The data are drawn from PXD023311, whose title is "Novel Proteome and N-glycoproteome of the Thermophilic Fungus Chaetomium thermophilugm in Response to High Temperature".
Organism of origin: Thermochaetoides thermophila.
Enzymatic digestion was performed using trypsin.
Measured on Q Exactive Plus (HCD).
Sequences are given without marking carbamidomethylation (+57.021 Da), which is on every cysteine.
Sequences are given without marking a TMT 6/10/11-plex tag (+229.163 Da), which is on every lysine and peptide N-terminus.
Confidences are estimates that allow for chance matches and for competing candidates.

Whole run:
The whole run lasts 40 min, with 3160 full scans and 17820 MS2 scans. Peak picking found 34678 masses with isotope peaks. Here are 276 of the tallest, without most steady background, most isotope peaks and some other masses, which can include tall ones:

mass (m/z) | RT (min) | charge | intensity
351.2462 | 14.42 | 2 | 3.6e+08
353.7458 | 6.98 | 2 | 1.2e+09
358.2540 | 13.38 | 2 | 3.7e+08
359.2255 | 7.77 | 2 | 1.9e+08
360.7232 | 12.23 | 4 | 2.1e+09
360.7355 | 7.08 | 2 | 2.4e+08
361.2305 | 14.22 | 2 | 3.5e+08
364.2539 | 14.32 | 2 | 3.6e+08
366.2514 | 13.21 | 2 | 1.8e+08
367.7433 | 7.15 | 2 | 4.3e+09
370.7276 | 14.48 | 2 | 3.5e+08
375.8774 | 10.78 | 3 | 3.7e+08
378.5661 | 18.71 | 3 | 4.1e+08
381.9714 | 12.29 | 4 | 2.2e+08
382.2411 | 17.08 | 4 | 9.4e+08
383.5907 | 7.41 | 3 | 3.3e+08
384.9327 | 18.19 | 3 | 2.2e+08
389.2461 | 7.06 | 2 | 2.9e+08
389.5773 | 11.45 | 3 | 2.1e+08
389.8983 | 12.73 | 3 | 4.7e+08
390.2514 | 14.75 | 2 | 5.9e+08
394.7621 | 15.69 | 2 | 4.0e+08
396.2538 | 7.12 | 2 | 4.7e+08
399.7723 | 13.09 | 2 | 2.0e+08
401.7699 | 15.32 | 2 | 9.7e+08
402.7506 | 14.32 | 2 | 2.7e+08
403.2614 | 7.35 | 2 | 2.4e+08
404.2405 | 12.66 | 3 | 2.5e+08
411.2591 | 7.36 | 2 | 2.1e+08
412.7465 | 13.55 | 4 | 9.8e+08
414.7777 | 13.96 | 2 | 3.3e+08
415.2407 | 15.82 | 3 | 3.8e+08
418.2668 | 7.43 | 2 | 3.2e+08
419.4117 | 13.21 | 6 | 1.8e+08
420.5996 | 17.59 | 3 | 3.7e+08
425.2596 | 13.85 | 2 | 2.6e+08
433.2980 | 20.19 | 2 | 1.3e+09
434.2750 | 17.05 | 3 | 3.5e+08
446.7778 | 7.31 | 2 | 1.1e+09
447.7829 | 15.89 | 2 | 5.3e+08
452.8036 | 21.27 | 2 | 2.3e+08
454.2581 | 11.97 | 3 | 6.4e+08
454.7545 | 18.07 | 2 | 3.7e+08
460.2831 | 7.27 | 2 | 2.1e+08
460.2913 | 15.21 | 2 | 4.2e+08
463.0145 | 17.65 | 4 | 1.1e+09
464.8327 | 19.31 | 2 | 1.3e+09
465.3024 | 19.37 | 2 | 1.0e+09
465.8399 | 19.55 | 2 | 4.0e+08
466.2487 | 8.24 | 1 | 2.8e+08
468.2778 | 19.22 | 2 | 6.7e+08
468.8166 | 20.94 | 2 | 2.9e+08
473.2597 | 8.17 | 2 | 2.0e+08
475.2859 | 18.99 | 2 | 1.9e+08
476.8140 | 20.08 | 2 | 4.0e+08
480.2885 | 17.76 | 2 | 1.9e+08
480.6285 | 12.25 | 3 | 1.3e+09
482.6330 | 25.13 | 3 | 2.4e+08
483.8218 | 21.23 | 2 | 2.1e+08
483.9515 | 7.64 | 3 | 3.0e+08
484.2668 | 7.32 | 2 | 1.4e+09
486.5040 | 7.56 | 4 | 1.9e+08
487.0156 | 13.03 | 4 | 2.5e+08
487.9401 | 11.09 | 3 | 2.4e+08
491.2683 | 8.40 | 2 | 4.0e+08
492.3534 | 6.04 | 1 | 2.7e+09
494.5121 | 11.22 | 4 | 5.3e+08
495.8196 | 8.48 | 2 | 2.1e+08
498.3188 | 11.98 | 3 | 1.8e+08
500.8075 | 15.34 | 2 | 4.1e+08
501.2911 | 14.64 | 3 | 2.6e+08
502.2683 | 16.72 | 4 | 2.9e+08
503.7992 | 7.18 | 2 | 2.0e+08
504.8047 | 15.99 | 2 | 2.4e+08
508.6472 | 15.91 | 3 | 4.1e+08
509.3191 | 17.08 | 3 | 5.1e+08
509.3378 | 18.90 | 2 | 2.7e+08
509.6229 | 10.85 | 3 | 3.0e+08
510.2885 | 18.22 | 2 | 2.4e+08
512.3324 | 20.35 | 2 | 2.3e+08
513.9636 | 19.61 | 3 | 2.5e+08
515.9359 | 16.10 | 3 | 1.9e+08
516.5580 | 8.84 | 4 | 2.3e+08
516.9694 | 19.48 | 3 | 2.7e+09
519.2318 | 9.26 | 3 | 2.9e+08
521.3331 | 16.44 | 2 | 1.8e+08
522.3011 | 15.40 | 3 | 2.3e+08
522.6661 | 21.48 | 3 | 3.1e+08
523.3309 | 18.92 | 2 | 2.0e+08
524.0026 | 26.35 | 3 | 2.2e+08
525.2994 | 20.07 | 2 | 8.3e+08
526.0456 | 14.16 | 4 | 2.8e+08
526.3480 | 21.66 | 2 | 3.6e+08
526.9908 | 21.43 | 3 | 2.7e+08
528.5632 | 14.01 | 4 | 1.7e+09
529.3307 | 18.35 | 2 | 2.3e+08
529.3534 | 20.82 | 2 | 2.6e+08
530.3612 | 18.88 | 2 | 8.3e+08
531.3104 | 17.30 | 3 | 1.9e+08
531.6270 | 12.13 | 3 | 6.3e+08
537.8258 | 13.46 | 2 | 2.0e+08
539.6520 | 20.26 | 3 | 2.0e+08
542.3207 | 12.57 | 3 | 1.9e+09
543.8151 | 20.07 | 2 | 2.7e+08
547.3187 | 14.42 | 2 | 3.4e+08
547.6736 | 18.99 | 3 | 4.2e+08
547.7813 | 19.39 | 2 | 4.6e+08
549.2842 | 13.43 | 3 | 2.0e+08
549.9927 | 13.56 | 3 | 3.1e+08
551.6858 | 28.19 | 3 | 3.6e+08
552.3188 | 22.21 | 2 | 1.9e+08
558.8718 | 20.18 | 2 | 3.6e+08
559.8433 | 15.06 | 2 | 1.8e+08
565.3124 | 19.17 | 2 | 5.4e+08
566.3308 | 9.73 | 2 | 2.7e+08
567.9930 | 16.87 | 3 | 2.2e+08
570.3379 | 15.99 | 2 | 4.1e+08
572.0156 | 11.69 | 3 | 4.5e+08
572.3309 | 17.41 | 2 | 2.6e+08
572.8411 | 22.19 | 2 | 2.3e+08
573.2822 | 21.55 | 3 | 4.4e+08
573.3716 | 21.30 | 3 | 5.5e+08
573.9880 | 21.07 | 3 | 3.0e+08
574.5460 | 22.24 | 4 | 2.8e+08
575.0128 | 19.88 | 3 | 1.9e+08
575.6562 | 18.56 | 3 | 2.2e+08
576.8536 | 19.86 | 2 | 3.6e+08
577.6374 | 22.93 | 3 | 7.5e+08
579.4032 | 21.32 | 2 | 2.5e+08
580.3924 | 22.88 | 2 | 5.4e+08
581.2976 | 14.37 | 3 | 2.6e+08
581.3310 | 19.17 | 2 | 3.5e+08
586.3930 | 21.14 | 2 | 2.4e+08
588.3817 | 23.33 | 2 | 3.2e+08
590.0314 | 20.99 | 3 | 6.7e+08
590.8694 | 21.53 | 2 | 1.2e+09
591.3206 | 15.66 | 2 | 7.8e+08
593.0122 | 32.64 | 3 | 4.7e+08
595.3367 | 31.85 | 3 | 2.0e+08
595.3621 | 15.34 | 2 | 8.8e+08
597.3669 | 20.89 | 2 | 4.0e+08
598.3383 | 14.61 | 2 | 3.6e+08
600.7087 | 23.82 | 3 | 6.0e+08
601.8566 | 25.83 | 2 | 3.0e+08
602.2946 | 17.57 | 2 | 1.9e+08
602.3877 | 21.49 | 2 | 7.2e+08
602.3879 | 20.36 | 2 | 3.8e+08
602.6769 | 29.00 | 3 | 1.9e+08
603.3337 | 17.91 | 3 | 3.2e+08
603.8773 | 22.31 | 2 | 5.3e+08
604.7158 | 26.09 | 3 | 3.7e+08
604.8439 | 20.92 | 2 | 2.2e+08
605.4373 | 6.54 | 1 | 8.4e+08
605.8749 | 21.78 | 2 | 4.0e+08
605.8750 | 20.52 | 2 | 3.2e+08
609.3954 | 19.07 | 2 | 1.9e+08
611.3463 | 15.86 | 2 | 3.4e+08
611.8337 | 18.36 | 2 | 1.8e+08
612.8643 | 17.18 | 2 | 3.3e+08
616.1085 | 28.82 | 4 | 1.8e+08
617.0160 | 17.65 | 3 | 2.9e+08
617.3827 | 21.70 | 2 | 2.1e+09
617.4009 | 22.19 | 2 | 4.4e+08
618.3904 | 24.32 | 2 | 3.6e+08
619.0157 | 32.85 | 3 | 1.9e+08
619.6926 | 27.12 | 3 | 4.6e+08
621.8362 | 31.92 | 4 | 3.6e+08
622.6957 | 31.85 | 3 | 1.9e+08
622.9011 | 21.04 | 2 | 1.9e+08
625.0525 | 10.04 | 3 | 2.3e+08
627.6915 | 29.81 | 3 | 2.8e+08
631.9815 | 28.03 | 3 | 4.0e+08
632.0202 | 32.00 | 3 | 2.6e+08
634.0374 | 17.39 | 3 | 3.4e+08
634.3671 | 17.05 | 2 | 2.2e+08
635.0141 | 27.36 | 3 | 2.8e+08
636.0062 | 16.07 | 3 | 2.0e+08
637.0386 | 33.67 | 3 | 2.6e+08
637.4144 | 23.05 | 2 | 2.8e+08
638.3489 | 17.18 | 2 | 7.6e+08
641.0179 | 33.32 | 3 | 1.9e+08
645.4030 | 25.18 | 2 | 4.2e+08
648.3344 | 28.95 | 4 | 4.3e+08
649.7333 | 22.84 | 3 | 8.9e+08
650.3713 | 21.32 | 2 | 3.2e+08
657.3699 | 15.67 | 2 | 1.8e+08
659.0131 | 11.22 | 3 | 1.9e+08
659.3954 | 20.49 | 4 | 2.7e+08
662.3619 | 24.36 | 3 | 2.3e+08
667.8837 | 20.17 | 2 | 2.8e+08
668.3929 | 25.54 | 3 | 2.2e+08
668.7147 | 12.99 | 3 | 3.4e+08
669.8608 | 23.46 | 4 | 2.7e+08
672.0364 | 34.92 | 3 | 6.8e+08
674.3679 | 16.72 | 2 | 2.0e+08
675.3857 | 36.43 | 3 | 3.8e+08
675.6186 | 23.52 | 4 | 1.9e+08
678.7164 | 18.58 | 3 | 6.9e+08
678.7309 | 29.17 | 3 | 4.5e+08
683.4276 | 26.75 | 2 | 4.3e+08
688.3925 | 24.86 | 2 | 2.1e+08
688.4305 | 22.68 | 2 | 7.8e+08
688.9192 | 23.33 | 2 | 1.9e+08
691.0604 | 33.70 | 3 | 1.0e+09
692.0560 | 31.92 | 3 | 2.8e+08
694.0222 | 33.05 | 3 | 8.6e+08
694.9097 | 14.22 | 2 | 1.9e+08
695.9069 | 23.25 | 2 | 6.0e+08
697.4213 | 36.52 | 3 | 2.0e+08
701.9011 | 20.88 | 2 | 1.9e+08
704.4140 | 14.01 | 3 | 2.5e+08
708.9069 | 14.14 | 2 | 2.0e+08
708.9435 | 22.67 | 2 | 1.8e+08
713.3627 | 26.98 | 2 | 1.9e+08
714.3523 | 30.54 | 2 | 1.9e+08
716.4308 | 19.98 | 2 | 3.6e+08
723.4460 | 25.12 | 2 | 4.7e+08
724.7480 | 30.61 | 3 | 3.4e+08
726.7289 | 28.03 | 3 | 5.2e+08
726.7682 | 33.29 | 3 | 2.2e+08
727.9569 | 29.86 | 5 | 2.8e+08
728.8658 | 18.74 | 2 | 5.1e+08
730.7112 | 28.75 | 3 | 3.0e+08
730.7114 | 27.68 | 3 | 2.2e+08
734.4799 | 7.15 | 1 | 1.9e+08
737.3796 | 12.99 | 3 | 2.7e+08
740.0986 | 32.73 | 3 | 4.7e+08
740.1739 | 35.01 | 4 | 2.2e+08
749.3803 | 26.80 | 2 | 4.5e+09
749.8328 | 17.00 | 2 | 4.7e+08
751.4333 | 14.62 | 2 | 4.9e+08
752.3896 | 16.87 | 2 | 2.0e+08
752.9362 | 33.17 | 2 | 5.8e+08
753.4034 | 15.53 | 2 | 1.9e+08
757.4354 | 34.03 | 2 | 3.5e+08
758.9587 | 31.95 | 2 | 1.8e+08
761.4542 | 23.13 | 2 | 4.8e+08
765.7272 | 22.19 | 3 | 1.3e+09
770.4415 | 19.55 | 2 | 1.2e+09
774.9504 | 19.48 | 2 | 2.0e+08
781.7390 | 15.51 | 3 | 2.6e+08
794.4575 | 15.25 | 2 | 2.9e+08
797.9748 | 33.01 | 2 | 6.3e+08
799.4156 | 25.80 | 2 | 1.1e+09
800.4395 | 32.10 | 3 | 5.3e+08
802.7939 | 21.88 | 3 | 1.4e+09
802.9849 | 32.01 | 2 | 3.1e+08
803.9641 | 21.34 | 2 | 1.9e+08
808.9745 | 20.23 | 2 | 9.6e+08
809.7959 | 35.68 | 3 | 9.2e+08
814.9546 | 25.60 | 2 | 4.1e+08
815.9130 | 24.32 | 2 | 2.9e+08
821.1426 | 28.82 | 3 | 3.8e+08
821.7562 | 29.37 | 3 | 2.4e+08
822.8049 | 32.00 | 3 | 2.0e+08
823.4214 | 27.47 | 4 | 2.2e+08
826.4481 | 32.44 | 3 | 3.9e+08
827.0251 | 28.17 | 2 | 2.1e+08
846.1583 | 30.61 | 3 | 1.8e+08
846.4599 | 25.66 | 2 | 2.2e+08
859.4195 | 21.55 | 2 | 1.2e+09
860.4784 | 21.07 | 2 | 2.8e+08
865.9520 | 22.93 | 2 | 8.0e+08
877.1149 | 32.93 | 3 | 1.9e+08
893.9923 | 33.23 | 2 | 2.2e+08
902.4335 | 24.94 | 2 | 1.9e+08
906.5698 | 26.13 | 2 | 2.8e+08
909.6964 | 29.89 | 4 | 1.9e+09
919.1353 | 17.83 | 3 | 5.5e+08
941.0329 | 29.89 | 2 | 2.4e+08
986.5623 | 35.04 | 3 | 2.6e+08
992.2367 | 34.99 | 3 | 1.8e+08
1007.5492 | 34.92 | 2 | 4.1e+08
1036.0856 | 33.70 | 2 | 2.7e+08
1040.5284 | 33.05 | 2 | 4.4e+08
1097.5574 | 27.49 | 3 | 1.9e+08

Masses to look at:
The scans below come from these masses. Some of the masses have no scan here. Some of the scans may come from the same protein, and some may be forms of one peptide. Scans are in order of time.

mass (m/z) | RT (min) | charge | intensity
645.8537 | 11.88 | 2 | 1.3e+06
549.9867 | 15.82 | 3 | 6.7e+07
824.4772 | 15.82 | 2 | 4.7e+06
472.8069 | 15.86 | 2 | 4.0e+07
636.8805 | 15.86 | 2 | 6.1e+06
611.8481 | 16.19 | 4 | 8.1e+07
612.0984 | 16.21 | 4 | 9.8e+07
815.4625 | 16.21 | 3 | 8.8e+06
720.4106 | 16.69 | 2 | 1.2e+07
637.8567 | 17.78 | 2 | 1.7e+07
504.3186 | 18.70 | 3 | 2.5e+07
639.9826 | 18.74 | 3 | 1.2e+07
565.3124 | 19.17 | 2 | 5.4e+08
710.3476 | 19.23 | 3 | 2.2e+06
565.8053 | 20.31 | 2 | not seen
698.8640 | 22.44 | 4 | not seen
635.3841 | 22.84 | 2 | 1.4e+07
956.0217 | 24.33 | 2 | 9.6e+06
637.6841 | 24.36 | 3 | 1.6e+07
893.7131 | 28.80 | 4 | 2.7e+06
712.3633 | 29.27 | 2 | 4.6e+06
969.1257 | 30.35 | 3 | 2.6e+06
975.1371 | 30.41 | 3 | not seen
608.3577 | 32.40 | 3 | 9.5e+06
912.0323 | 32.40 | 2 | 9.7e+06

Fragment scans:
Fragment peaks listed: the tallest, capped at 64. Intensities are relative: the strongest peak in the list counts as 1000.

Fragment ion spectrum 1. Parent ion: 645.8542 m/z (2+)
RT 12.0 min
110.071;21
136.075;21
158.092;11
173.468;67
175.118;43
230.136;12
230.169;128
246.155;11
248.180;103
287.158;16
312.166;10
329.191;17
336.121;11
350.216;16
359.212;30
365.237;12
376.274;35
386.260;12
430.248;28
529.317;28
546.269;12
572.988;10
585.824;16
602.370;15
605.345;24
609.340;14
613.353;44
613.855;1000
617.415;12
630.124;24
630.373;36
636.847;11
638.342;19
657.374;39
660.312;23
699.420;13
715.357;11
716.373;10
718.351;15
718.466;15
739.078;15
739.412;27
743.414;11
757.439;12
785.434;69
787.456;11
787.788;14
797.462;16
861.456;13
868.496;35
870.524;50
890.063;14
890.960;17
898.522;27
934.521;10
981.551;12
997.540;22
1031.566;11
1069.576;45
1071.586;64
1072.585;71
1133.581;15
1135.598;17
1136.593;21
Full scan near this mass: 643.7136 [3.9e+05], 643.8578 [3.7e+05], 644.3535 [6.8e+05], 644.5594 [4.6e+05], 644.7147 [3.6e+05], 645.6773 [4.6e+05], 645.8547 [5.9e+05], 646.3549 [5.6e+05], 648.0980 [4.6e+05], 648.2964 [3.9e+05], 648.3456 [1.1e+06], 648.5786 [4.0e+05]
Match: EAVQQIM[Oxidation]AR (90%)
Marked peaks:
y1-NH3	158.092
y1	175.118
intact tag	230.169
y2	246.155
y3-CH4SO	329.191
b1	359.212
b2	430.248
b3	529.317
parent-CH4SO^2	613.855
parent-H2O^2	636.847
b4	657.374
a5	757.439
b5	785.434
y7-CH4SO	797.462
y7	861.456
y8-CH4SO	868.496
a6	870.524
b6	898.522
b7-CH4SO	981.551

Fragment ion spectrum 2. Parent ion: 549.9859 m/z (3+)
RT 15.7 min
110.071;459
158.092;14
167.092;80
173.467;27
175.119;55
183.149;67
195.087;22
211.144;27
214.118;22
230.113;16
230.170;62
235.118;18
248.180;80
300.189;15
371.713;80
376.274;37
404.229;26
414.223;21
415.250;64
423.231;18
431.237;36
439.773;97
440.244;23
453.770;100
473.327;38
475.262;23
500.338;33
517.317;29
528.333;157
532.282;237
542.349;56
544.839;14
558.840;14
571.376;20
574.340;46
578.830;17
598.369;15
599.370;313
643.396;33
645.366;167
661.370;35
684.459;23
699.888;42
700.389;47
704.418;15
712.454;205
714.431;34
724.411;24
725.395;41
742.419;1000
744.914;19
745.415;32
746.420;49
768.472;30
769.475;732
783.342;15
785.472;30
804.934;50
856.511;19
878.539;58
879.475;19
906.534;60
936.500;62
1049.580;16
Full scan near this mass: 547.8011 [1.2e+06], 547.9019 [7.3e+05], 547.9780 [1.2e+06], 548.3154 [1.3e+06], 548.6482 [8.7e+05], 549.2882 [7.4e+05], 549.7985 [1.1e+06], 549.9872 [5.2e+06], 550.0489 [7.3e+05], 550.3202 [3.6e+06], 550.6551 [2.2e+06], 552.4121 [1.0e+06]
Match: GGAIALGHPLGATGAR (99%)
Marked peaks:
immonium H	110.071
y1-NH3	158.092
internal-GH-CO	167.092
y1	175.119
internal-PL-CO	183.149
internal-GH	195.087
internal-PL	211.144
internal-GAT	230.113
intact tag	230.170
internal-HP	235.118
y8^2	371.713
y4	404.229
b3	415.250
y9-H2O^2	431.237
y9^2	440.244
b8^2	453.770
y5	475.262
a4	500.338
b4	528.333
y6	532.282
b10^2	558.840
a5	571.376
b5	599.370
y7	645.366
a6	684.459
b6	712.454
y8-H2O	724.411
y8-NH3	725.395
y8	742.419
b7	769.475
a8	878.539
y9	879.475
b8	906.534
y10	936.500
y11	1049.580

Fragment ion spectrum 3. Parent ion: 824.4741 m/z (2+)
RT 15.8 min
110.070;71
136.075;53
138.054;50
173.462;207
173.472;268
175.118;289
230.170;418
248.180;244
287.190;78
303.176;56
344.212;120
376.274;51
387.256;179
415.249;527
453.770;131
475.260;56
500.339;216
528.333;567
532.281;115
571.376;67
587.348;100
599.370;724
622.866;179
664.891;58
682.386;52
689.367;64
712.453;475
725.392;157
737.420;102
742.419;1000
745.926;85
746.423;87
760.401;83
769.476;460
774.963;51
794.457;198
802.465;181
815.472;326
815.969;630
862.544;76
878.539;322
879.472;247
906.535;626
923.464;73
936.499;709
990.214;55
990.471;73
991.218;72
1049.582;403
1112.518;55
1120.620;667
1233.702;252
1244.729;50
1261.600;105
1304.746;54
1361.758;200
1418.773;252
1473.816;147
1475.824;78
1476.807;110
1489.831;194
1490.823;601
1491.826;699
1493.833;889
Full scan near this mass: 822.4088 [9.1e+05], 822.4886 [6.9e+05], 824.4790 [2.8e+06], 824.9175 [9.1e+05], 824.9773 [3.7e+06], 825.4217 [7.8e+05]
Same neutral mass as scan 2, in a different charge state and at about the same time. Shared peaks include scan 2's b8^2, y1, y5, y6, y8, y9, y10 and y11.
Match: GGAIALGHPLGATGAR (99%)
Marked peaks:
immonium H	110.070
y1	175.118
intact tag	230.170
b1	287.190
y3	303.176
b2	344.212
a3	387.256
b3	415.249
b8^2	453.770
y5	475.260
a4	500.339
b4	528.333
y6	532.281
a5	571.376
b11^2	587.348
b5	599.370
b12^2	622.866
b6	712.453
y8-NH3	725.392
b15^2	737.420
y8	742.419
b7	769.476
parent-H2O^2	815.472
parent-NH3^2	815.969
a8	878.539
y9	879.472
b8	906.535
y10	936.499
y11	1049.582
y12	1120.620
y13	1233.702
b12	1244.729
y14	1304.746
y15	1361.758

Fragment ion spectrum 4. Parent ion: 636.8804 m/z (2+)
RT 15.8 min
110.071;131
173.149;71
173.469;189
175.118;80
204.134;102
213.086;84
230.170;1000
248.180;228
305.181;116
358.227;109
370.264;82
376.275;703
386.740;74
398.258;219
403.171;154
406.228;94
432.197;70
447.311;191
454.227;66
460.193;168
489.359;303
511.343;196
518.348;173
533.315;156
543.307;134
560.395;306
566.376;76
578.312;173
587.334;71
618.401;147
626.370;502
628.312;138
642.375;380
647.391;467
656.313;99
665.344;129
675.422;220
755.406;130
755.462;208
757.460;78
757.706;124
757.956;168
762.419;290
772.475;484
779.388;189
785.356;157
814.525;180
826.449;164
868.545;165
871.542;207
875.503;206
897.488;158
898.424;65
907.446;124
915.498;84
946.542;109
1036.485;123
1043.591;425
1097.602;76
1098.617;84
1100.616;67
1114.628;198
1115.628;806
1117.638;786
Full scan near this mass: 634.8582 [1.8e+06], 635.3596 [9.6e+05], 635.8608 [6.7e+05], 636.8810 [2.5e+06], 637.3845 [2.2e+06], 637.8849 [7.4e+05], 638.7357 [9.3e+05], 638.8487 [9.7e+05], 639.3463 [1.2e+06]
Match: PALDEAAK (99%)
Marked peaks:
intact tag	230.170
a2	370.264
y1	376.275
b2	398.258
y2	447.311
b3	511.343
y3	518.348
b4	626.370
y4	647.391
b5	755.406
y5	762.419
b6	826.449
y6	875.503
b7	897.488
y7	946.542

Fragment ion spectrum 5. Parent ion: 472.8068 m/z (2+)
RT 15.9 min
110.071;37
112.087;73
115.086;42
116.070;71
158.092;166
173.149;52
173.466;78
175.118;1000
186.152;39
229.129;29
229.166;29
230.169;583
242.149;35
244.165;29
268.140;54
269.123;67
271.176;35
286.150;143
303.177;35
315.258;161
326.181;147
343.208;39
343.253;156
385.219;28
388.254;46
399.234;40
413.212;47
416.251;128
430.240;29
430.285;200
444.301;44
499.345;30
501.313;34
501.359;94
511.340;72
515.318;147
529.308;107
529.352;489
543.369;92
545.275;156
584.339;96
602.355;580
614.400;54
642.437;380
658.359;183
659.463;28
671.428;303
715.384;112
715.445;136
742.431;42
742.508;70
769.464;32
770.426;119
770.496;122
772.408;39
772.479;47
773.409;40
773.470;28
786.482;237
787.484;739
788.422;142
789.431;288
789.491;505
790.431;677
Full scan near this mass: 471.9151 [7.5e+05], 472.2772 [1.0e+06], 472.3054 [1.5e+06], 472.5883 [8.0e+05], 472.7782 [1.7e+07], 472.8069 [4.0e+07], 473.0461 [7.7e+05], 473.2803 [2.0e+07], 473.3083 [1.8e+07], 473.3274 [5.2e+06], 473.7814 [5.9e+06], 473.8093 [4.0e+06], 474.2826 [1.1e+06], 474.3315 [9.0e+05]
Match: ITVAGVR (95%)
Marked peaks:
immonium R-NH3	112.087
y1-NH3	158.092
y1	175.118
intact tag	230.169
a1	315.258
b1	343.253
y4-NH3	385.219
b2	444.301
y5	501.313
b3	543.369
y6	602.355
b4	614.400
b5	671.428
b6	770.496

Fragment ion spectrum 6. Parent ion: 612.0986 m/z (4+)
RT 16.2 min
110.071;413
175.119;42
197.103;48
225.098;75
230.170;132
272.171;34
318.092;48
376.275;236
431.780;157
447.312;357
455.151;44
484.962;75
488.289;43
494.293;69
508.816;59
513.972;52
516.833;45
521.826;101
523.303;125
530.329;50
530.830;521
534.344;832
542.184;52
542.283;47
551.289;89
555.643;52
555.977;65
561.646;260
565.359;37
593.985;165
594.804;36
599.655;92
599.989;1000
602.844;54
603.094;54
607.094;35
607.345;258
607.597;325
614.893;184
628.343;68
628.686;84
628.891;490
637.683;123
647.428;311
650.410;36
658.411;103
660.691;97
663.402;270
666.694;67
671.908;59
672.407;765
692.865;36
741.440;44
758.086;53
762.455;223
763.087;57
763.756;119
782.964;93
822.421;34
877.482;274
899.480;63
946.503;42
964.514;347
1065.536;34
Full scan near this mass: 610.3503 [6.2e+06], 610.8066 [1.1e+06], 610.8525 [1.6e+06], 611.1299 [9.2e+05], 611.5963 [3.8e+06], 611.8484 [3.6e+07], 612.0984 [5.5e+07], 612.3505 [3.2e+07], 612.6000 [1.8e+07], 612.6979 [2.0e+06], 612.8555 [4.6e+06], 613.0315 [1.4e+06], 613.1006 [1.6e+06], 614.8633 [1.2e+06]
Match: AGKFPTPVSHSDDLSAK picked at isotope +1 (99%)
Marked peaks:
immonium H	110.071
internal-SH-CO	197.103
internal-SH	225.098
intact tag	230.170
internal-SDD	318.092
y1	376.275
b4^2	431.780
y2	447.312
internal-HSDD	455.151
b10^3	494.293
b6-H2O^2	521.826
b11^3	523.303
b6^2	530.830
y3	534.344
y8-H2O^2	542.283
y8^2	551.289
b12^3	561.646
y9^2	594.804
b13^3	599.989
parent-H2O^4	607.345
parent-NH3^4	607.597
b8^2	628.891
b14^3	637.683
y4	647.428
b9-H2O^2	663.402
b15^3	666.694
b9^2	672.407
y11^2	692.865
y5	762.455
y6	877.482
b13^2	899.480
y7-H2O	946.503
y7	964.514

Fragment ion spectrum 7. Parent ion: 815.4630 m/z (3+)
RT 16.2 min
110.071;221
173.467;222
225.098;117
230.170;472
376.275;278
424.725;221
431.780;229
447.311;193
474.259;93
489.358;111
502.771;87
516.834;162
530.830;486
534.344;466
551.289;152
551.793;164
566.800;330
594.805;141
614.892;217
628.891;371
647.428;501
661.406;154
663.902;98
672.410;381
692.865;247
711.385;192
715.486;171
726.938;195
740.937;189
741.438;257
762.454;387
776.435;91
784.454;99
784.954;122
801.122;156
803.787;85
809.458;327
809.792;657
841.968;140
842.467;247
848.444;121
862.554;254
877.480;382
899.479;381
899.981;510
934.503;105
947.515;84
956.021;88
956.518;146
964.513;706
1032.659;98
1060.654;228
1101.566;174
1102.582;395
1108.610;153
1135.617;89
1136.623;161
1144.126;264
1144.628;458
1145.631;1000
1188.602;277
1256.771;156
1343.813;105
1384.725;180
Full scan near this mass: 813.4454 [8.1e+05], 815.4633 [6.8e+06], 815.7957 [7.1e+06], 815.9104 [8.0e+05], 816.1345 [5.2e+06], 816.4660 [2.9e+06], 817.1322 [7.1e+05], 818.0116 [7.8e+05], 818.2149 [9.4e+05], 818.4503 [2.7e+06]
Match: AGKFPTPVSHSDDLSAK (99%)
Marked peaks:
immonium H	110.071
internal-SH	225.098
intact tag	230.170
y1	376.275
b4^2	431.780
y2	447.311
b6^2	530.830
y3	534.344
y8^2	551.289
y8^2 isotope	551.793
y9^2	594.805
b8^2	628.891
y4	647.428
b9^2	672.410
y11^2	692.865
b3	715.486
b10^2	740.937
b10^2 isotope	741.438
y5	762.454
b11^2	784.454
b11^2 isotope	784.954
parent-H2O^3	809.458
parent-NH3^3	809.792
b12^2	841.968
b12^2 isotope	842.467
b4	862.554
y6	877.480
b13^2	899.479
b13^2 isotope	899.981
b14-NH3^2	947.515
b14^2	956.021
b14^2 isotope	956.518
y7	964.513
a6	1032.659
b6	1060.654
y8	1101.566
y9	1188.602
b8	1256.771
b9	1343.813
y11	1384.725

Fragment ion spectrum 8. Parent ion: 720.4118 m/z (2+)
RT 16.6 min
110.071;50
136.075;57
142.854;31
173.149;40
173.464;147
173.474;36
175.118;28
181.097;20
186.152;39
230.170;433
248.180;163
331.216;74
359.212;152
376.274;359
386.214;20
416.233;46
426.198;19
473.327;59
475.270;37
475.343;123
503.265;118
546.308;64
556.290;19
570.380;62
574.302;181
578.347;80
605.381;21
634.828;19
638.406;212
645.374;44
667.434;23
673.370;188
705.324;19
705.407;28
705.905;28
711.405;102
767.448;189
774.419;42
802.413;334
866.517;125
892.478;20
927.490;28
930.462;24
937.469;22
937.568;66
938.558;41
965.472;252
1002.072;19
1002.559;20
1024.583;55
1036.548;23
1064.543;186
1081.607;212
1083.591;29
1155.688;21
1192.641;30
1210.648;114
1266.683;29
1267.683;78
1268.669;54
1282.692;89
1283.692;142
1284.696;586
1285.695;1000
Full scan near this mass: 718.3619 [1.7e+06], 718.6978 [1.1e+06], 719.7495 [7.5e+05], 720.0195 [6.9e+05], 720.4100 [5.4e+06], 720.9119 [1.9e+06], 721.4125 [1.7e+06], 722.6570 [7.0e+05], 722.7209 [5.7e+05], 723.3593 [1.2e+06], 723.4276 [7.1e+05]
Match: EGSAVEYVK (99%)
Marked peaks:
immonium Y	136.075
intact tag	230.170
a1	331.216
b1	359.212
y1	376.274
b2	416.233
a3	475.270
y2	475.343
b3	503.265
a4	546.308
b4-H2O	556.290
b4	574.302
y3	638.406
a5	645.374
b5	673.370
parent-H2O^2	711.405
y4	767.448
a6	774.419
b6	802.413
y5	866.517
b7	965.472
y7	1024.583
a8	1036.548
b8	1064.543
y8	1081.607

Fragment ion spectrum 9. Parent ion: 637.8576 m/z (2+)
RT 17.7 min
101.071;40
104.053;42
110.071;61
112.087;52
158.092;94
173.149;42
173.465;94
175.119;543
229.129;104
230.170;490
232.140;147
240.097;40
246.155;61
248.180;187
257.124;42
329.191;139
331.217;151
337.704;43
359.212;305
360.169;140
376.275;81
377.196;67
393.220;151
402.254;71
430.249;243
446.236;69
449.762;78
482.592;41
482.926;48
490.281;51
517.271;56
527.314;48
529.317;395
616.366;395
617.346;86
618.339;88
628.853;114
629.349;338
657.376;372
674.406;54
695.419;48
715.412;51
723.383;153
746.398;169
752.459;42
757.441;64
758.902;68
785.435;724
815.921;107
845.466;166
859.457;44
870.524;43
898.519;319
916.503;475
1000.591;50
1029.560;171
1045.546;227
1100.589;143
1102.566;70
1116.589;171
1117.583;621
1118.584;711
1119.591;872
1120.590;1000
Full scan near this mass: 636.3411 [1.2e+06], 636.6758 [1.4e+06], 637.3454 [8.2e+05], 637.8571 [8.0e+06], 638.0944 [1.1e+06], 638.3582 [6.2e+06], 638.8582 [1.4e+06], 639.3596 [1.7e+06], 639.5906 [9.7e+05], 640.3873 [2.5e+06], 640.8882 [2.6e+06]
Compared with scan 1, the neutral mass is about 15.99 Da lighter. Recurring here: that scan's b1, b2, b3, b4, b5, b6, y1 and y2. Shifted by that mass: that scan's y7 to 845.466.
Match: EAVQQIMAR (99%)
Marked peaks:
immonium Q	101.071
immonium M	104.053
immonium R-NH3	112.087
y1-NH3	158.092
y1	175.119
y2-NH3	229.129
intact tag	230.170
y2	246.155
internal-QQ	257.124
a1	331.217
b1	359.212
y3-NH3	360.169
y3	377.196
a2	402.254
b2	430.249
y4	490.281
b3	529.317
y5	618.339
parent-H2O^2	628.853
parent-NH3^2	629.349
b4	657.376
y6	746.398
a5	757.441
b5	785.435
y7	845.466
a6	870.524
b6	898.519
y8	916.503
b7	1029.560
b8	1100.589

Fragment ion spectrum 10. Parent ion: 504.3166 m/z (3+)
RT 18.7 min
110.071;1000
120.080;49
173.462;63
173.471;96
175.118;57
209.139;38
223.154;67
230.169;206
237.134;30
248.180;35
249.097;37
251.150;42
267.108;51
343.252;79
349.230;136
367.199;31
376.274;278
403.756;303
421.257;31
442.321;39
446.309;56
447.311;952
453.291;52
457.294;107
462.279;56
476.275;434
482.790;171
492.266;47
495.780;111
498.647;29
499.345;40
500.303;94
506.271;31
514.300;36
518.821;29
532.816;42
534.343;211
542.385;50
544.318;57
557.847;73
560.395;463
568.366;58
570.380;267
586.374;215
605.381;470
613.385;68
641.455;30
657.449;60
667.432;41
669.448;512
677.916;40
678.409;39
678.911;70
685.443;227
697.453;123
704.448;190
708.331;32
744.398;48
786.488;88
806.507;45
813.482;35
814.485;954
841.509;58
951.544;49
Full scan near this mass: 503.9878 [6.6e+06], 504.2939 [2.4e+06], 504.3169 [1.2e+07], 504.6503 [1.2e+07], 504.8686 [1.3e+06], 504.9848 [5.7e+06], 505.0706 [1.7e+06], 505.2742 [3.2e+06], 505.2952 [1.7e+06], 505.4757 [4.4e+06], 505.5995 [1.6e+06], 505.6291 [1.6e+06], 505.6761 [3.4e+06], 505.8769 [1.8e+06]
Match: IVGSVEHIAK (99%)
Marked peaks:
immonium H	110.071
internal-HI-CO	223.154
intact tag	230.169
internal-EH-H2O	249.097
internal-HI	251.150
internal-EH	267.108
b1	343.252
y4^2	349.230
y1	376.274
b2	442.321
y2	447.311
b7^2	476.275
b3	499.345
b8^2	532.816
y3-H2O	542.385
y3	560.395
b4-H2O	568.366
b4	586.374
a5	657.449
b5-H2O	667.432
b5	685.443
y4	697.453
a6	786.488
b6	814.485
b7	951.544
Another precursor seems to contribute: LNIVHVAGTK, 3+, precursor 503.99. Ions: b2 457.294, y3 534.343, b3 570.380, y4 605.381, b4 669.448, y5 704.448, b5 806.507, y6 841.509

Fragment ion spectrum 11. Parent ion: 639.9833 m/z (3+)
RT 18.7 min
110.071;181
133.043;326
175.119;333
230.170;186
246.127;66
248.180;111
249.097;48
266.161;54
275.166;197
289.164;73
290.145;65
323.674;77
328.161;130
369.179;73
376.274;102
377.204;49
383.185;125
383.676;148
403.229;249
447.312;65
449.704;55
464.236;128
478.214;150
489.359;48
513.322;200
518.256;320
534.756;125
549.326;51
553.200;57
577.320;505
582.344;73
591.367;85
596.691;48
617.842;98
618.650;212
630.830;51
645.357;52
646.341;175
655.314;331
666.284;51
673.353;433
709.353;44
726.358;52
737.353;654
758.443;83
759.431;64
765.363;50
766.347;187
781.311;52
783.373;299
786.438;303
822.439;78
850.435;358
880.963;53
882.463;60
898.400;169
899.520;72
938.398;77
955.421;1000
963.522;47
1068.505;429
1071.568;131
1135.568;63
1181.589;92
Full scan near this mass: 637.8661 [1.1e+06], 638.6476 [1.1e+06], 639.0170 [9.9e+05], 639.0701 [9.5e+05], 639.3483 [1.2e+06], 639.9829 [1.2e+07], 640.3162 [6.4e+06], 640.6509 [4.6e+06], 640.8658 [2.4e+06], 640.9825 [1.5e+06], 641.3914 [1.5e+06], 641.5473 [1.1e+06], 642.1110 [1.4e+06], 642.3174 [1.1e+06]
Match: M[Oxidation]SICILGDQHDIDR (99%)
Marked peaks:
immonium H	110.071
immonium C(cam)	133.043
y1	175.119
intact tag	230.170
y2	290.145
y5^2	328.161
b1	377.204
y6-H2O^2	383.185
y6-NH3^2	383.676
y3	403.229
y7^2	449.704
b2	464.236
y8^2	478.214
b3-CH4SO	513.322
y4	518.256
y9^2	534.756
a3	549.326
b3	577.320
parent-CH4SO^3	618.650
y5	655.314
b4-CH4SO	673.353
a4	709.353
b4	737.353
y6-H2O	765.363
y6-NH3	766.347
y6	783.373
b5-CH4SO	786.438
a5	822.439
b5	850.435
y7	898.400
b6-CH4SO	899.520
y8-NH3	938.398
y8	955.421
b6	963.522
y9	1068.505
b8-CH4SO	1071.568
b8	1135.568
y10	1181.589

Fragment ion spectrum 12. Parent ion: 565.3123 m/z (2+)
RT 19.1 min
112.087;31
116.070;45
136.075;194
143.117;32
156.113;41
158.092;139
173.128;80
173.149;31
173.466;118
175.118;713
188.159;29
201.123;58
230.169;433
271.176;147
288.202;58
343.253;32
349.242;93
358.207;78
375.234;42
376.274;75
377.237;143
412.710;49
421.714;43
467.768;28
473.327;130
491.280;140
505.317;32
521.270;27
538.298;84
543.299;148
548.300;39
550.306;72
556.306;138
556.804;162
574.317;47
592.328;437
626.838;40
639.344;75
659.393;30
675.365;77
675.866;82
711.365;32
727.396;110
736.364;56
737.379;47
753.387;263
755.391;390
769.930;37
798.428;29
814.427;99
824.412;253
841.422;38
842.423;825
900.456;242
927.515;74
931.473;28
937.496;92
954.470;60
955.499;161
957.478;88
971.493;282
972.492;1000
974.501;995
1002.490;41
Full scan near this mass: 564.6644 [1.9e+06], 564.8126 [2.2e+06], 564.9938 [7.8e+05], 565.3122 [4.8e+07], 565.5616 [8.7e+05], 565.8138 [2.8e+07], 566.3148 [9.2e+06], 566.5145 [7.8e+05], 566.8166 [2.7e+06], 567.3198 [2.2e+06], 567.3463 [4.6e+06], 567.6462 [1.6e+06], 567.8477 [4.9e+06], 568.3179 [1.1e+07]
Match: FNTYSIR (99%)
Marked peaks:
immonium R-NH3	112.087
immonium Y	136.075
y1-NH3	158.092
internal-SI-CO	173.128
y1	175.118
internal-SI	201.123
intact tag	230.169
y2-NH3	271.176
y2	288.202
a1	349.242
y3-NH3	358.207
y3	375.234
b1	377.237
b2	491.280
y4-NH3	521.270
y4	538.298
parent-H2O^2	556.306
parent-NH3^2	556.804
b3-H2O	574.317
b3	592.328
y5	639.344
a4	727.396
y6-NH3	736.364
b4-H2O	737.379
y6	753.387
b4	755.391
a5	814.427
b5-H2O	824.412
b5	842.423
a6	927.515
b6-H2O	937.496
b6	955.499

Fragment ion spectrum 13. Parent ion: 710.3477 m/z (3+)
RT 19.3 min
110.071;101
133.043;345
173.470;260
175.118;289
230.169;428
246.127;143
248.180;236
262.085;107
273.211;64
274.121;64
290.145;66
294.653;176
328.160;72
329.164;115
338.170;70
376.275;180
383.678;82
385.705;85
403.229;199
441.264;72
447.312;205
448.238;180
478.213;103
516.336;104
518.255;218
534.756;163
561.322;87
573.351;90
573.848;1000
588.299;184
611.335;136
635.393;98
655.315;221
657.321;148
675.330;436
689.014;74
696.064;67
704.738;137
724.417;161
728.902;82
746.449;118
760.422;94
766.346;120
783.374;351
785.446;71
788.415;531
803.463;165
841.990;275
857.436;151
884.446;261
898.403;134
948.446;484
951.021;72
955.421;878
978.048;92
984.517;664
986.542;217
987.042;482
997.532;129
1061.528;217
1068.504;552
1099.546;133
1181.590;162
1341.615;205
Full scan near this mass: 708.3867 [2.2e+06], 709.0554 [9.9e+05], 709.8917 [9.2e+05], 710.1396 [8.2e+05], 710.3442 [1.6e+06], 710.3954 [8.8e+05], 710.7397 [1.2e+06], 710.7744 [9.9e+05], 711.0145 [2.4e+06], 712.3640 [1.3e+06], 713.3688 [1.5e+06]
Compared with scan 11, the neutral mass is about 211.09 Da heavier. The peaks in common include that scan's y5^2, y6, y7, y8, y8^2, y9, y9^2 and y10. Shifted by that mass: scan 11's b1 to 588.299 (b3 here), b2 to 675.330 (b4 here), b3 to 788.415 (b5 here), b4 to 948.446 (b6 here), b5 to 1061.528 (b7 here).
Match: PNM[Oxidation]SICILGDQHDIDR (99%)
Marked peaks:
immonium H	110.071
immonium C(cam)	133.043
y1	175.118
intact tag	230.169
internal-IC-CO	246.127
internal-NM[Oxidation]	262.085
internal-IC	274.121
y2	290.145
y5^2	328.160
y6-NH3^2	383.678
y3	403.229
b2	441.264
y8^2	478.213
y4	518.255
y9^2	534.756
b3	588.299
b4-CH4SO	611.335
y5	655.315
b4-H2O	657.321
b4	675.330
parent-CH4SO^3	689.014
b5-CH4SO	724.417
a5	760.422
y6-NH3	766.346
y6	783.374
b5	788.415
b6-CH4SO	884.446
y7	898.403
b6	948.446
y8	955.421
b7-CH4SO	997.532
b7	1061.528
y9	1068.504
y10	1181.590
y11	1341.615

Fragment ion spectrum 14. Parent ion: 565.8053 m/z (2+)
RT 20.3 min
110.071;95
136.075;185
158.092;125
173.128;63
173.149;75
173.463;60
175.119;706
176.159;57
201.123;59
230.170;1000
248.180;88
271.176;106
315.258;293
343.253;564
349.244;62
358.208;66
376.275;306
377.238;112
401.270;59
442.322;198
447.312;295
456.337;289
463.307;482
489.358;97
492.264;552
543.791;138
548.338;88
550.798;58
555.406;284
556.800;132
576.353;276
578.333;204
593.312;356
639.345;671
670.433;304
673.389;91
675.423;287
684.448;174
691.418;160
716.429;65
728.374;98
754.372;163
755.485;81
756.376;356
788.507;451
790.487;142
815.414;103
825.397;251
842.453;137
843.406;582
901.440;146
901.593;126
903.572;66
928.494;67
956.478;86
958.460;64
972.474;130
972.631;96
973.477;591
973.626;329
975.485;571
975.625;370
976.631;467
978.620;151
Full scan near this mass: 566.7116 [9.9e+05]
Relative to scan 12, this peptide measures about 0.99 Da heavier. The peaks in common include scan 12's b1, y1 and y5. Moved by the same mass: scan 12's b2 to 492.264, b3 to 593.312, b4 to 756.376, b5 to 843.406, y6 to 754.372.
Match: FN[Deamidated]TYSIR (99%)
Marked peaks:
immonium Y	136.075
y1-NH3	158.092
y1	175.119
intact tag	230.170
y2-NH3	271.176
a1	349.244
y3-NH3	358.208
b1	377.238
b2	492.264
parent-H2O^2	556.800
b3	593.312
y5	639.345
y6	754.372
b4	756.376
a5	815.414
b5-H2O	825.397
b5	843.406

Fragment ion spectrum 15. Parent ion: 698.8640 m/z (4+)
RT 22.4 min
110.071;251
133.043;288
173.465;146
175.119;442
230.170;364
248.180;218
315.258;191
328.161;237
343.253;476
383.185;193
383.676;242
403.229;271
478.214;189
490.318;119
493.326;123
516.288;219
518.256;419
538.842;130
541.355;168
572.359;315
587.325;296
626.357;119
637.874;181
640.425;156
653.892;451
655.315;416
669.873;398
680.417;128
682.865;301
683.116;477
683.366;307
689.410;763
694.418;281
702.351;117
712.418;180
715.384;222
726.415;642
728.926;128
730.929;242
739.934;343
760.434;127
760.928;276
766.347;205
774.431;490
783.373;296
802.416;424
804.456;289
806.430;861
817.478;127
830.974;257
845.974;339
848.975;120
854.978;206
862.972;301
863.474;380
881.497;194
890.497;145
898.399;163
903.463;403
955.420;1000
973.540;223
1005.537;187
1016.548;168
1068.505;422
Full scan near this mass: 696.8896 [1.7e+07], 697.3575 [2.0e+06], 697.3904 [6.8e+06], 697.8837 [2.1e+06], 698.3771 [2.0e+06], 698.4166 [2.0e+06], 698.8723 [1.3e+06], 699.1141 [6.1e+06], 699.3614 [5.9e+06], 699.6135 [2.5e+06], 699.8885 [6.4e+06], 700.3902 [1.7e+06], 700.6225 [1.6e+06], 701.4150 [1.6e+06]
Relative to scan 13, this peptide measures about 663.41 Da heavier. Recurring here: scan 13's y4, y5, y5^2, y6, y7, y8, y8^2 and y9.
Match: LPTVPRPNM[Oxidation]SICILGDQHDIDR (99%)
Marked peaks:
immonium H	110.071
immonium C(cam)	133.043
y1	175.119
intact tag	230.170
a1	315.258
y5^2	328.161
b1	343.253
y6-H2O^2	383.185
y6-NH3^2	383.676
y3	403.229
y8^2	478.214
y4	518.256
b3	541.355
b9^2	626.357
b4	640.425
y5	655.315
b10^2	669.873
parent-CH4SO^4	682.865
parent-CH4SO^4 isotope	683.116
parent-CH4SO^4 2nd isotope	683.366
b11^2	726.415
y6-NH3	766.347
y6	783.373
b12^2	806.430
b13^2	862.972
b13^2 isotope	863.474
y7	898.399
y8	955.420
b16^2	1005.537
y9	1068.505

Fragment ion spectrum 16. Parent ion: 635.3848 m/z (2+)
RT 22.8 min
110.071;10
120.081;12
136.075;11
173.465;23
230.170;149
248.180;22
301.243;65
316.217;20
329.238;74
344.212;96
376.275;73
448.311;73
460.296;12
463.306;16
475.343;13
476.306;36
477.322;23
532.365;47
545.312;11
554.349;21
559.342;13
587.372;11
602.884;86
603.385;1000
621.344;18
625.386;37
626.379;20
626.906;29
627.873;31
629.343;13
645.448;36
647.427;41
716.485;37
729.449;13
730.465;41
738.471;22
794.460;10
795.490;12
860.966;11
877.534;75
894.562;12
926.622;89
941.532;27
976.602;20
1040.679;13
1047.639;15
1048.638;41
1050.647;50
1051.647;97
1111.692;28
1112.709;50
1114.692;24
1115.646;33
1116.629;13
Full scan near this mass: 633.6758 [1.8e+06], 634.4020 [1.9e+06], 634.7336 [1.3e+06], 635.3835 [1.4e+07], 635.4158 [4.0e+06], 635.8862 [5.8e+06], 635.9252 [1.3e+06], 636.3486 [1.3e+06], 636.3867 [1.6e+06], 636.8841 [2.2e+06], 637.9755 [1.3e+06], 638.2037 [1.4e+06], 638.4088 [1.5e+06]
Match: VFM[Oxidation]GLTK (99%)
Marked peaks:
immonium F	120.081
intact tag	230.170
a1	301.243
b1	329.238
y1	376.275
a2	448.311
y2-NH3	460.296
b2	476.306
y2	477.322
b3-CH4SO	559.342
parent-CH4SO^2	603.385
parent-H2O^2	626.379
y4	647.427
b5-CH4SO	729.449
y5-CH4SO	730.465
y5	794.460
y6-CH4SO	877.534
y6	941.532

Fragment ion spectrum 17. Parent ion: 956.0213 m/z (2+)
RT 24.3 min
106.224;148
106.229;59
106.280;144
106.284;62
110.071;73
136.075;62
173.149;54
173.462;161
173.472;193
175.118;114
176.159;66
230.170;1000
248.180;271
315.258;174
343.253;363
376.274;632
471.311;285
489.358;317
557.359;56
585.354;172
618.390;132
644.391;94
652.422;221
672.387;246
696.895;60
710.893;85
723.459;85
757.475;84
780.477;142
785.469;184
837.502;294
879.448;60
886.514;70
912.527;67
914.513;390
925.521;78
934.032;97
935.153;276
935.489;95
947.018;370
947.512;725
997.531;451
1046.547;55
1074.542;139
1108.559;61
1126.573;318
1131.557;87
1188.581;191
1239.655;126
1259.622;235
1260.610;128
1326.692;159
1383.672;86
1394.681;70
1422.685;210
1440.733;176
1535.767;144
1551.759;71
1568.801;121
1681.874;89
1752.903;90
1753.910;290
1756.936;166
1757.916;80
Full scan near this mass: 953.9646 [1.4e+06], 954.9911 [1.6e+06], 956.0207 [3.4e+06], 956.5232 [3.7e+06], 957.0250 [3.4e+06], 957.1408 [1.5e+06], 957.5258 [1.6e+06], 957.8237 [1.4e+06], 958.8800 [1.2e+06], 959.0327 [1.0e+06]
Match: LQNSLECGGAYLK (99%)
Marked peaks:
immonium Y	136.075
intact tag	230.170
a1	315.258
b1	343.253
y1	376.274
b2	471.311
y2	489.358
a3	557.359
b3	585.354
a4	644.391
y3	652.422
b4	672.387
y4	723.459
a5	757.475
y5	780.477
b5	785.469
y6	837.502
a6	886.514
b6	914.513
parent-H2O^2	947.018
parent-NH3^2	947.512
y7	997.531
a7	1046.547
b7	1074.542
y8-H2O	1108.559
y8	1126.573
b8	1131.557
b9	1188.581
y9	1239.655
b10	1259.622
y10	1326.692
a11	1394.681
b11	1422.685
y11	1440.733
b12	1535.767
y12-NH3	1551.759
y12	1568.801

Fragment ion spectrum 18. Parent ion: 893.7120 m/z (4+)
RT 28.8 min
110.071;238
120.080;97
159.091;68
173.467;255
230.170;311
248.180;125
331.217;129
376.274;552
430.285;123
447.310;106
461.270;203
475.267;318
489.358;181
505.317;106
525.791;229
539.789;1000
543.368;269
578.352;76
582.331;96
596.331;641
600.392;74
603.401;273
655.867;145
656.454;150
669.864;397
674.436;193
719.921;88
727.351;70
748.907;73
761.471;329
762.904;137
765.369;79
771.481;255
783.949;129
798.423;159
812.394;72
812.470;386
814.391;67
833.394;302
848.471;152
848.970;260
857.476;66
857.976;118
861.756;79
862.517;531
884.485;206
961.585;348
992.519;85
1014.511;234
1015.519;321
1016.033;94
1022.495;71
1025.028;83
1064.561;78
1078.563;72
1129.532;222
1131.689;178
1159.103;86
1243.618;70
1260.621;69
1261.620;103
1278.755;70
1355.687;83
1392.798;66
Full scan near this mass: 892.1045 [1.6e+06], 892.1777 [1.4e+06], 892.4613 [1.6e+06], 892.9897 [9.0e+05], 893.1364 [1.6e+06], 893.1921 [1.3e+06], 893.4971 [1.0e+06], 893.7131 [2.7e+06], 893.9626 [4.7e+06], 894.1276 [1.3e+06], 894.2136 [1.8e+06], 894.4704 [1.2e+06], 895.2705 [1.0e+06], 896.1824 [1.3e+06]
Match: ITVGPDHELFWAM[Oxidation]N[Deamidated]GAGHNFGIVTSANIK (95%)
Marked peaks:
immonium H	110.071
immonium F	120.080
immonium W	159.091
intact tag	230.170
y1	376.274
b7^2	475.267
y2	489.358
b8^2	539.789
b3	543.368
b9^2	596.331
b4	600.392
y3	603.401
b10^2	669.864
y4	674.436
b18^3	727.351
y5	761.471
b11^2	762.904
b19^3	765.369
b12^2	798.423
b6	812.470
b20^3	814.391
b21^3	833.394
y15-H2O^2	848.970
y15^2	857.976
y6	862.517
y7	961.585
y18-H2O^2	1015.519
b8	1078.563
y9	1131.689
y10	1278.755
y11	1392.798

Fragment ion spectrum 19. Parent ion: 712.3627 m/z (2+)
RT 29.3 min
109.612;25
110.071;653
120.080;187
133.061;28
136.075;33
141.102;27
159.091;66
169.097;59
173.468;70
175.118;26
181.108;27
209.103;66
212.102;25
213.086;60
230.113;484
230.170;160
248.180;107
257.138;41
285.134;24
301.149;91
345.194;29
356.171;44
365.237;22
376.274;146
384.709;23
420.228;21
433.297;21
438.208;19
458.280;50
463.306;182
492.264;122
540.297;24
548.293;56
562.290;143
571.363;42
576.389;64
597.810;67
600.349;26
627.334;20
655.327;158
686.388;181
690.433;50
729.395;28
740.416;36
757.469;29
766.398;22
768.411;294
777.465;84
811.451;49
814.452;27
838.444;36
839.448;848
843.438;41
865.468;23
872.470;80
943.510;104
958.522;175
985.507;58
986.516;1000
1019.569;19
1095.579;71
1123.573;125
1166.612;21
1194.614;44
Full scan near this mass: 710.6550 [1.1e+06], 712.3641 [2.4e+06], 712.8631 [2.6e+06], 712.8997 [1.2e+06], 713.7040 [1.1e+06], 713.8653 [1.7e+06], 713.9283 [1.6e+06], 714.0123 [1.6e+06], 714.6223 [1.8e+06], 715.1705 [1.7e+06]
Match: FDYLAFHAPN (99%)
Marked peaks:
immonium H	110.071
immonium F	120.080
y1	133.061
immonium Y	136.075
internal-AP-CO	141.102
internal-AP	169.097
internal-HA-CO	181.108
internal-HA	209.103
y2-H2O	212.102
y2-NH3	213.086
y2	230.113
intact tag	230.170
internal-FH-CO	257.138
internal-FH	285.134
y3	301.149
internal-AFH	356.171
y4	438.208
b2	492.264
b7^2	562.290
b8^2	597.810
a3	627.334
b3	655.327
a4	740.416
b4	768.411
a5	811.451
b5	839.448
a6	958.522
b6	986.516
a7	1095.579
b7	1123.573
a8	1166.612
b8	1194.614

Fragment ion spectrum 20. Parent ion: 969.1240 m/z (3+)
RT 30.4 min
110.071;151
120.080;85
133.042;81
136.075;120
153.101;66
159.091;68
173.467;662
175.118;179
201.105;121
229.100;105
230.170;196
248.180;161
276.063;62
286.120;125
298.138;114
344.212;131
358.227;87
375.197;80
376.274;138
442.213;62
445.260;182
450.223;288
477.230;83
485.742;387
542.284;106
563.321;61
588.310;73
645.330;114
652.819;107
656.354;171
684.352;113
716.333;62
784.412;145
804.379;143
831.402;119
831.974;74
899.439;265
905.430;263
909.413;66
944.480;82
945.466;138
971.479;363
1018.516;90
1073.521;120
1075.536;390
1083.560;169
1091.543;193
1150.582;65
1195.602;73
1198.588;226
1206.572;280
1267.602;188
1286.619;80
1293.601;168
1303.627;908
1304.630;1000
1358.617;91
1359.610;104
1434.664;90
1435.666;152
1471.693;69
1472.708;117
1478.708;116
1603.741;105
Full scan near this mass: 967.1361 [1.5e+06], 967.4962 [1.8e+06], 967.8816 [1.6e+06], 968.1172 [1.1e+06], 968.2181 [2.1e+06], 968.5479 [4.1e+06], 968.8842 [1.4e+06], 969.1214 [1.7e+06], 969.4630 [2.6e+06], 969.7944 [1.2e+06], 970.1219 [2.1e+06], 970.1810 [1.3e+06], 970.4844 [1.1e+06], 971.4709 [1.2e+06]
Match: QSPNQDALDCLMPMGLTSENVAER (99%)
Marked peaks:
immonium C(cam)	133.042
y1	175.118
intact tag	230.170
internal-PMG	286.120
b1	358.227
y3	375.197
b2	445.260
y5	588.310
b4	656.354
b5	784.412
y7	804.379
b6	899.439
y8	905.430
y9	1018.516
y10	1075.536
b8	1083.560
b9	1198.588
y11	1206.572
y12	1303.627
y12 isotope	1304.630
b10	1358.617
b10 isotope	1359.610
y13	1434.664
y13 isotope	1435.666
b11	1471.693
b11 isotope	1472.708

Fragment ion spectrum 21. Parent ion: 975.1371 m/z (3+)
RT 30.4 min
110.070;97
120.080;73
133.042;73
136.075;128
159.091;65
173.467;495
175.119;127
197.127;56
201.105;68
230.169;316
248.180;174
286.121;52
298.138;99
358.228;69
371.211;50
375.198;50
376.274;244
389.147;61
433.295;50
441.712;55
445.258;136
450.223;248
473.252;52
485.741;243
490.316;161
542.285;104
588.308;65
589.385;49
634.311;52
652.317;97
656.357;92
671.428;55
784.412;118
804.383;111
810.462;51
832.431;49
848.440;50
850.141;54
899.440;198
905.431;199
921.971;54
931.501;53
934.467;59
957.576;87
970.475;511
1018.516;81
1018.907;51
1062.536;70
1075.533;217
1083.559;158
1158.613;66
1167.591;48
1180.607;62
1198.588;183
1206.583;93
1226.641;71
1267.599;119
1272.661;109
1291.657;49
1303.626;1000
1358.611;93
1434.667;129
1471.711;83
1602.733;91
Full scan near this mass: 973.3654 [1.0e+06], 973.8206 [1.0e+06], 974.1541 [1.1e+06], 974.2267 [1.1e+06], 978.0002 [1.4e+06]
Match: QSPNQDALDCLM[Oxidation]PMGLTSENVAER picked at isotope +2 (90%)
Marked peaks:
immonium C(cam)	133.042
y1	175.119
intact tag	230.169
internal-PMG	286.121
b1	358.228
y3	375.198
internal-LDC	389.147
b2	445.258
y5	588.308
y12^2	652.317
b4	656.357
b5	784.412
y7	804.383
b6	899.440
y8	905.431
b7	970.475
y9	1018.516
y10	1075.533
b8	1083.559
b9	1198.588
y11	1206.583
y12	1303.626
b10	1358.611
b11	1471.711

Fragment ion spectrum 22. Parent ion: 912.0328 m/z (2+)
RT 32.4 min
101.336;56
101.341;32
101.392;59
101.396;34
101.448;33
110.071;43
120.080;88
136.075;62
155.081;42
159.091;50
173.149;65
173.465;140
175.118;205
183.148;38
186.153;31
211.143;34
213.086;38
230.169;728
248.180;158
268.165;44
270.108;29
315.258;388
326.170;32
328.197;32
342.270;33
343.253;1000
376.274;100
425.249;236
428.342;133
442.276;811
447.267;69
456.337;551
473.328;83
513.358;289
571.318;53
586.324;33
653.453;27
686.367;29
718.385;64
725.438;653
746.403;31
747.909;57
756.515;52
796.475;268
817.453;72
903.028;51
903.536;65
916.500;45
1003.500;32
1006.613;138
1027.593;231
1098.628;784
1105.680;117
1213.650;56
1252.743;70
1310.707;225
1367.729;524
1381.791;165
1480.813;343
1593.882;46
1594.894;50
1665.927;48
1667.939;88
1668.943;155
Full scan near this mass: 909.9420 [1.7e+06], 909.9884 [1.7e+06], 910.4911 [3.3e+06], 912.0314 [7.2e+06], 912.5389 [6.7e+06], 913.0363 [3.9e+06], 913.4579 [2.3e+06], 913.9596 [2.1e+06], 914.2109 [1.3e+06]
Match: LIGPDAPIVFEPGLR (99%)
Marked peaks:
immonium F	120.080
internal-GP	155.081
y1	175.118
internal-PI-CO	183.148
internal-PI	211.143
internal-PD	213.086
intact tag	230.169
internal-IGP	268.165
internal-GPD	270.108
a1	315.258
y3-NH3	328.197
b1	343.253
y4-NH3	425.249
a2	428.342
y4	442.276
b2	456.337
b3	513.358
y5	571.318
internal-PIVFE	586.324
y6	718.385
b5	725.438
b6	796.475
y7	817.453
parent-H2O^2	903.028
parent-H2O^2 isotope	903.536
b8	1006.613
y9	1027.593
y10	1098.628
b9	1105.680
y11	1213.650
b10	1252.743
y12	1310.707
y13	1367.729
b11	1381.791
y14	1480.813

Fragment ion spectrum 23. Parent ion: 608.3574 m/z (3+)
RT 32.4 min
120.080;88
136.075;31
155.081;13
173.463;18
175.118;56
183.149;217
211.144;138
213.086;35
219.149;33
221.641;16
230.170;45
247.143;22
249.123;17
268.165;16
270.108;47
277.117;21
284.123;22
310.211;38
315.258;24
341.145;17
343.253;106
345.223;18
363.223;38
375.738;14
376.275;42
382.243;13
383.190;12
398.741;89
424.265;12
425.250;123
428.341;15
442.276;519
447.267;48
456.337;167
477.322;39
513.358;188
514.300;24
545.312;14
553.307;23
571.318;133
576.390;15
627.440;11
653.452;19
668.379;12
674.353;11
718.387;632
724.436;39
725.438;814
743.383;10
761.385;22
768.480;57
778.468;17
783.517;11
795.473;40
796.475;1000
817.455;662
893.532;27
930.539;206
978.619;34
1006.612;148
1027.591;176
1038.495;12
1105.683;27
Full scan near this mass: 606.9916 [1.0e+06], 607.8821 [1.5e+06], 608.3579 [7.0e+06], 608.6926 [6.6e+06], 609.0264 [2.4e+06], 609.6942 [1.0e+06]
Same neutral mass as scan 22, at another charge and at about the same time. The peaks in common include scan 22's b8, b9, y1, y4, y5, y6, y7 and y9.
Match: LIGPDAPIVFEPGLR (99%)
Marked peaks:
immonium F	120.080
internal-GP	155.081
y1	175.118
internal-PI-CO	183.149
internal-PI	211.144
internal-PD	213.086
internal-VF-CO	219.149
y4^2	221.641
intact tag	230.170
internal-VF	247.143
internal-FE-CO	249.123
internal-IGP	268.165
internal-GPD	270.108
internal-FE	277.117
internal-PDA	284.123
internal-PIV	310.211
a1	315.258
internal-GPDA	341.145
b1	343.253
y3	345.223
internal-IGPD	383.190
y4-H2O	424.265
y4-NH3	425.250
a2	428.341
y4	442.276
b2	456.337
b3	513.358
y9^2	514.300
y5-H2O	553.307
y5	571.318
y6	718.387
b5	725.438
a6	768.480
b6-H2O	778.468
b6	796.475
y7	817.455
b7	893.532
y8	930.539
a8	978.619
b8	1006.612
y9	1027.591
b9	1105.683

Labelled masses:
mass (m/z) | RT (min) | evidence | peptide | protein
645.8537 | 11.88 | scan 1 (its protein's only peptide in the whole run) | EAVQQIM[Oxidation]AR | Ribosome recycling factor domain-containing protein (G0SCI5) (rests on one peptide)
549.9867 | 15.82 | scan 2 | GGAIALGHPLGATGAR | acetyl-CoA C-acyltransferase (G0S994)
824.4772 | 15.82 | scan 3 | GGAIALGHPLGATGAR | acetyl-CoA C-acyltransferase (G0S994)
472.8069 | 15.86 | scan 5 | ITVAGVR | Ribosomal protein (G0S4Z9)
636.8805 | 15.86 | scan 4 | PALDEAAK | Putative FAD binding protein (G0S9Q6)
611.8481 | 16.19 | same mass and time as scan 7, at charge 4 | AGKFPTPVSHSDDLSAK | Ribosomal protein (G0S4Z9)
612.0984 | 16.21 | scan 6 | AGKFPTPVSHSDDLSAK picked at isotope +1 | Ribosomal protein (G0S4Z9)
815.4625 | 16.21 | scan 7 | AGKFPTPVSHSDDLSAK | Ribosomal protein (G0S4Z9)
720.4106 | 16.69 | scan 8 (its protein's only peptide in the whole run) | EGSAVEYVK | Reverse transcriptase domain-containing protein (G0S062) (rests on one peptide)
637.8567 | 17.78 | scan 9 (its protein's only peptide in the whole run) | EAVQQIMAR | Ribosome recycling factor domain-containing protein (G0SCI5) (rests on one peptide)
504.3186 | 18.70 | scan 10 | IVGSVEHIAK | Hydroxymethylglutaryl-CoA synthase (G0S8X1)
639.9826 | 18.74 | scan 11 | M[Oxidation]SICILGDQHDIDR | Ribosomal protein (G0S4Z9)
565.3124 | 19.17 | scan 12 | FNTYSIR | Putative FAD binding protein (G0S9Q6)
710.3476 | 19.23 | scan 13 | PNM[Oxidation]SICILGDQHDIDR | Ribosomal protein (G0S4Z9)
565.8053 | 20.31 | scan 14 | FN[Deamidated]TYSIR | Putative FAD binding protein (G0S9Q6)
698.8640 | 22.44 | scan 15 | LPTVPRPNM[Oxidation]SICILGDQHDIDR | Ribosomal protein (G0S4Z9)
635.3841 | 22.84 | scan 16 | VFM[Oxidation]GLTK | Hydroxymethylglutaryl-CoA synthase (G0S8X1)
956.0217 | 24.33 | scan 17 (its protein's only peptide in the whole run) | LQNSLECGGAYLK | Calnexin-like protein (G0SBH4) (rests on one peptide)
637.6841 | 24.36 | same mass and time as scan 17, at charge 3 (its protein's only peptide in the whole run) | LQNSLECGGAYLK | Calnexin-like protein (G0SBH4) (rests on one peptide)
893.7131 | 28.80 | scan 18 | ITVGPDHELFWAM[Oxidation]N[Deamidated]GAGHNFGIVTSANIK | Putative FAD binding protein (G0S9Q6)
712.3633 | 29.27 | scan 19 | FDYLAFHAPN | Hydroxymethylglutaryl-CoA synthase (G0S8X1)
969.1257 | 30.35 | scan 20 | QSPNQDALDCLMPMGLTSENVAER | acetyl-CoA C-acyltransferase (G0S994)
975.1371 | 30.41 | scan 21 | QSPNQDALDCLM[Oxidation]PMGLTSENVAER picked at isotope +2 | acetyl-CoA C-acyltransferase (G0S994)
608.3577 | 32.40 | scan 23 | LIGPDAPIVFEPGLR | Hydroxymethylglutaryl-CoA synthase (G0S8X1)
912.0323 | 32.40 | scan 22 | LIGPDAPIVFEPGLR | Hydroxymethylglutaryl-CoA synthase (G0S8X1)

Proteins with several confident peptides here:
- Scans 2, 3, 20 and 21: 2 peptides of acetyl-CoA C-acyltransferase (CTHT_0045020, G0S994, Chaetomium thermophilum). These scans cover residues 154-177 and 368-383 of its 419 residues.
- Scans 4, 12, 14 and 18: 3 peptides of Putative FAD binding protein (CTHT_0046740, G0S9Q6, Chaetomium thermophilum). These scans cover residues 72-78, 220-248 and 441-448 of its 514 residues.
- Scans 5, 6, 7, 11, 13 and 15: 5 peptides of Ribosomal protein (CTHT_0023560, G0S4Z9, Chaetomium thermophilum). These scans cover residues 4-10, 55-76 and 131-147 of its 217 residues.
- Scans 10, 16, 19, 22 and 23: 4 peptides of Hydroxymethylglutaryl-CoA synthase (CTHT_0043740, G0S8X1, Chaetomium thermophilum). These scans cover residues 194-208, 280-289, 338-344 and 408-417 of its 483 residues.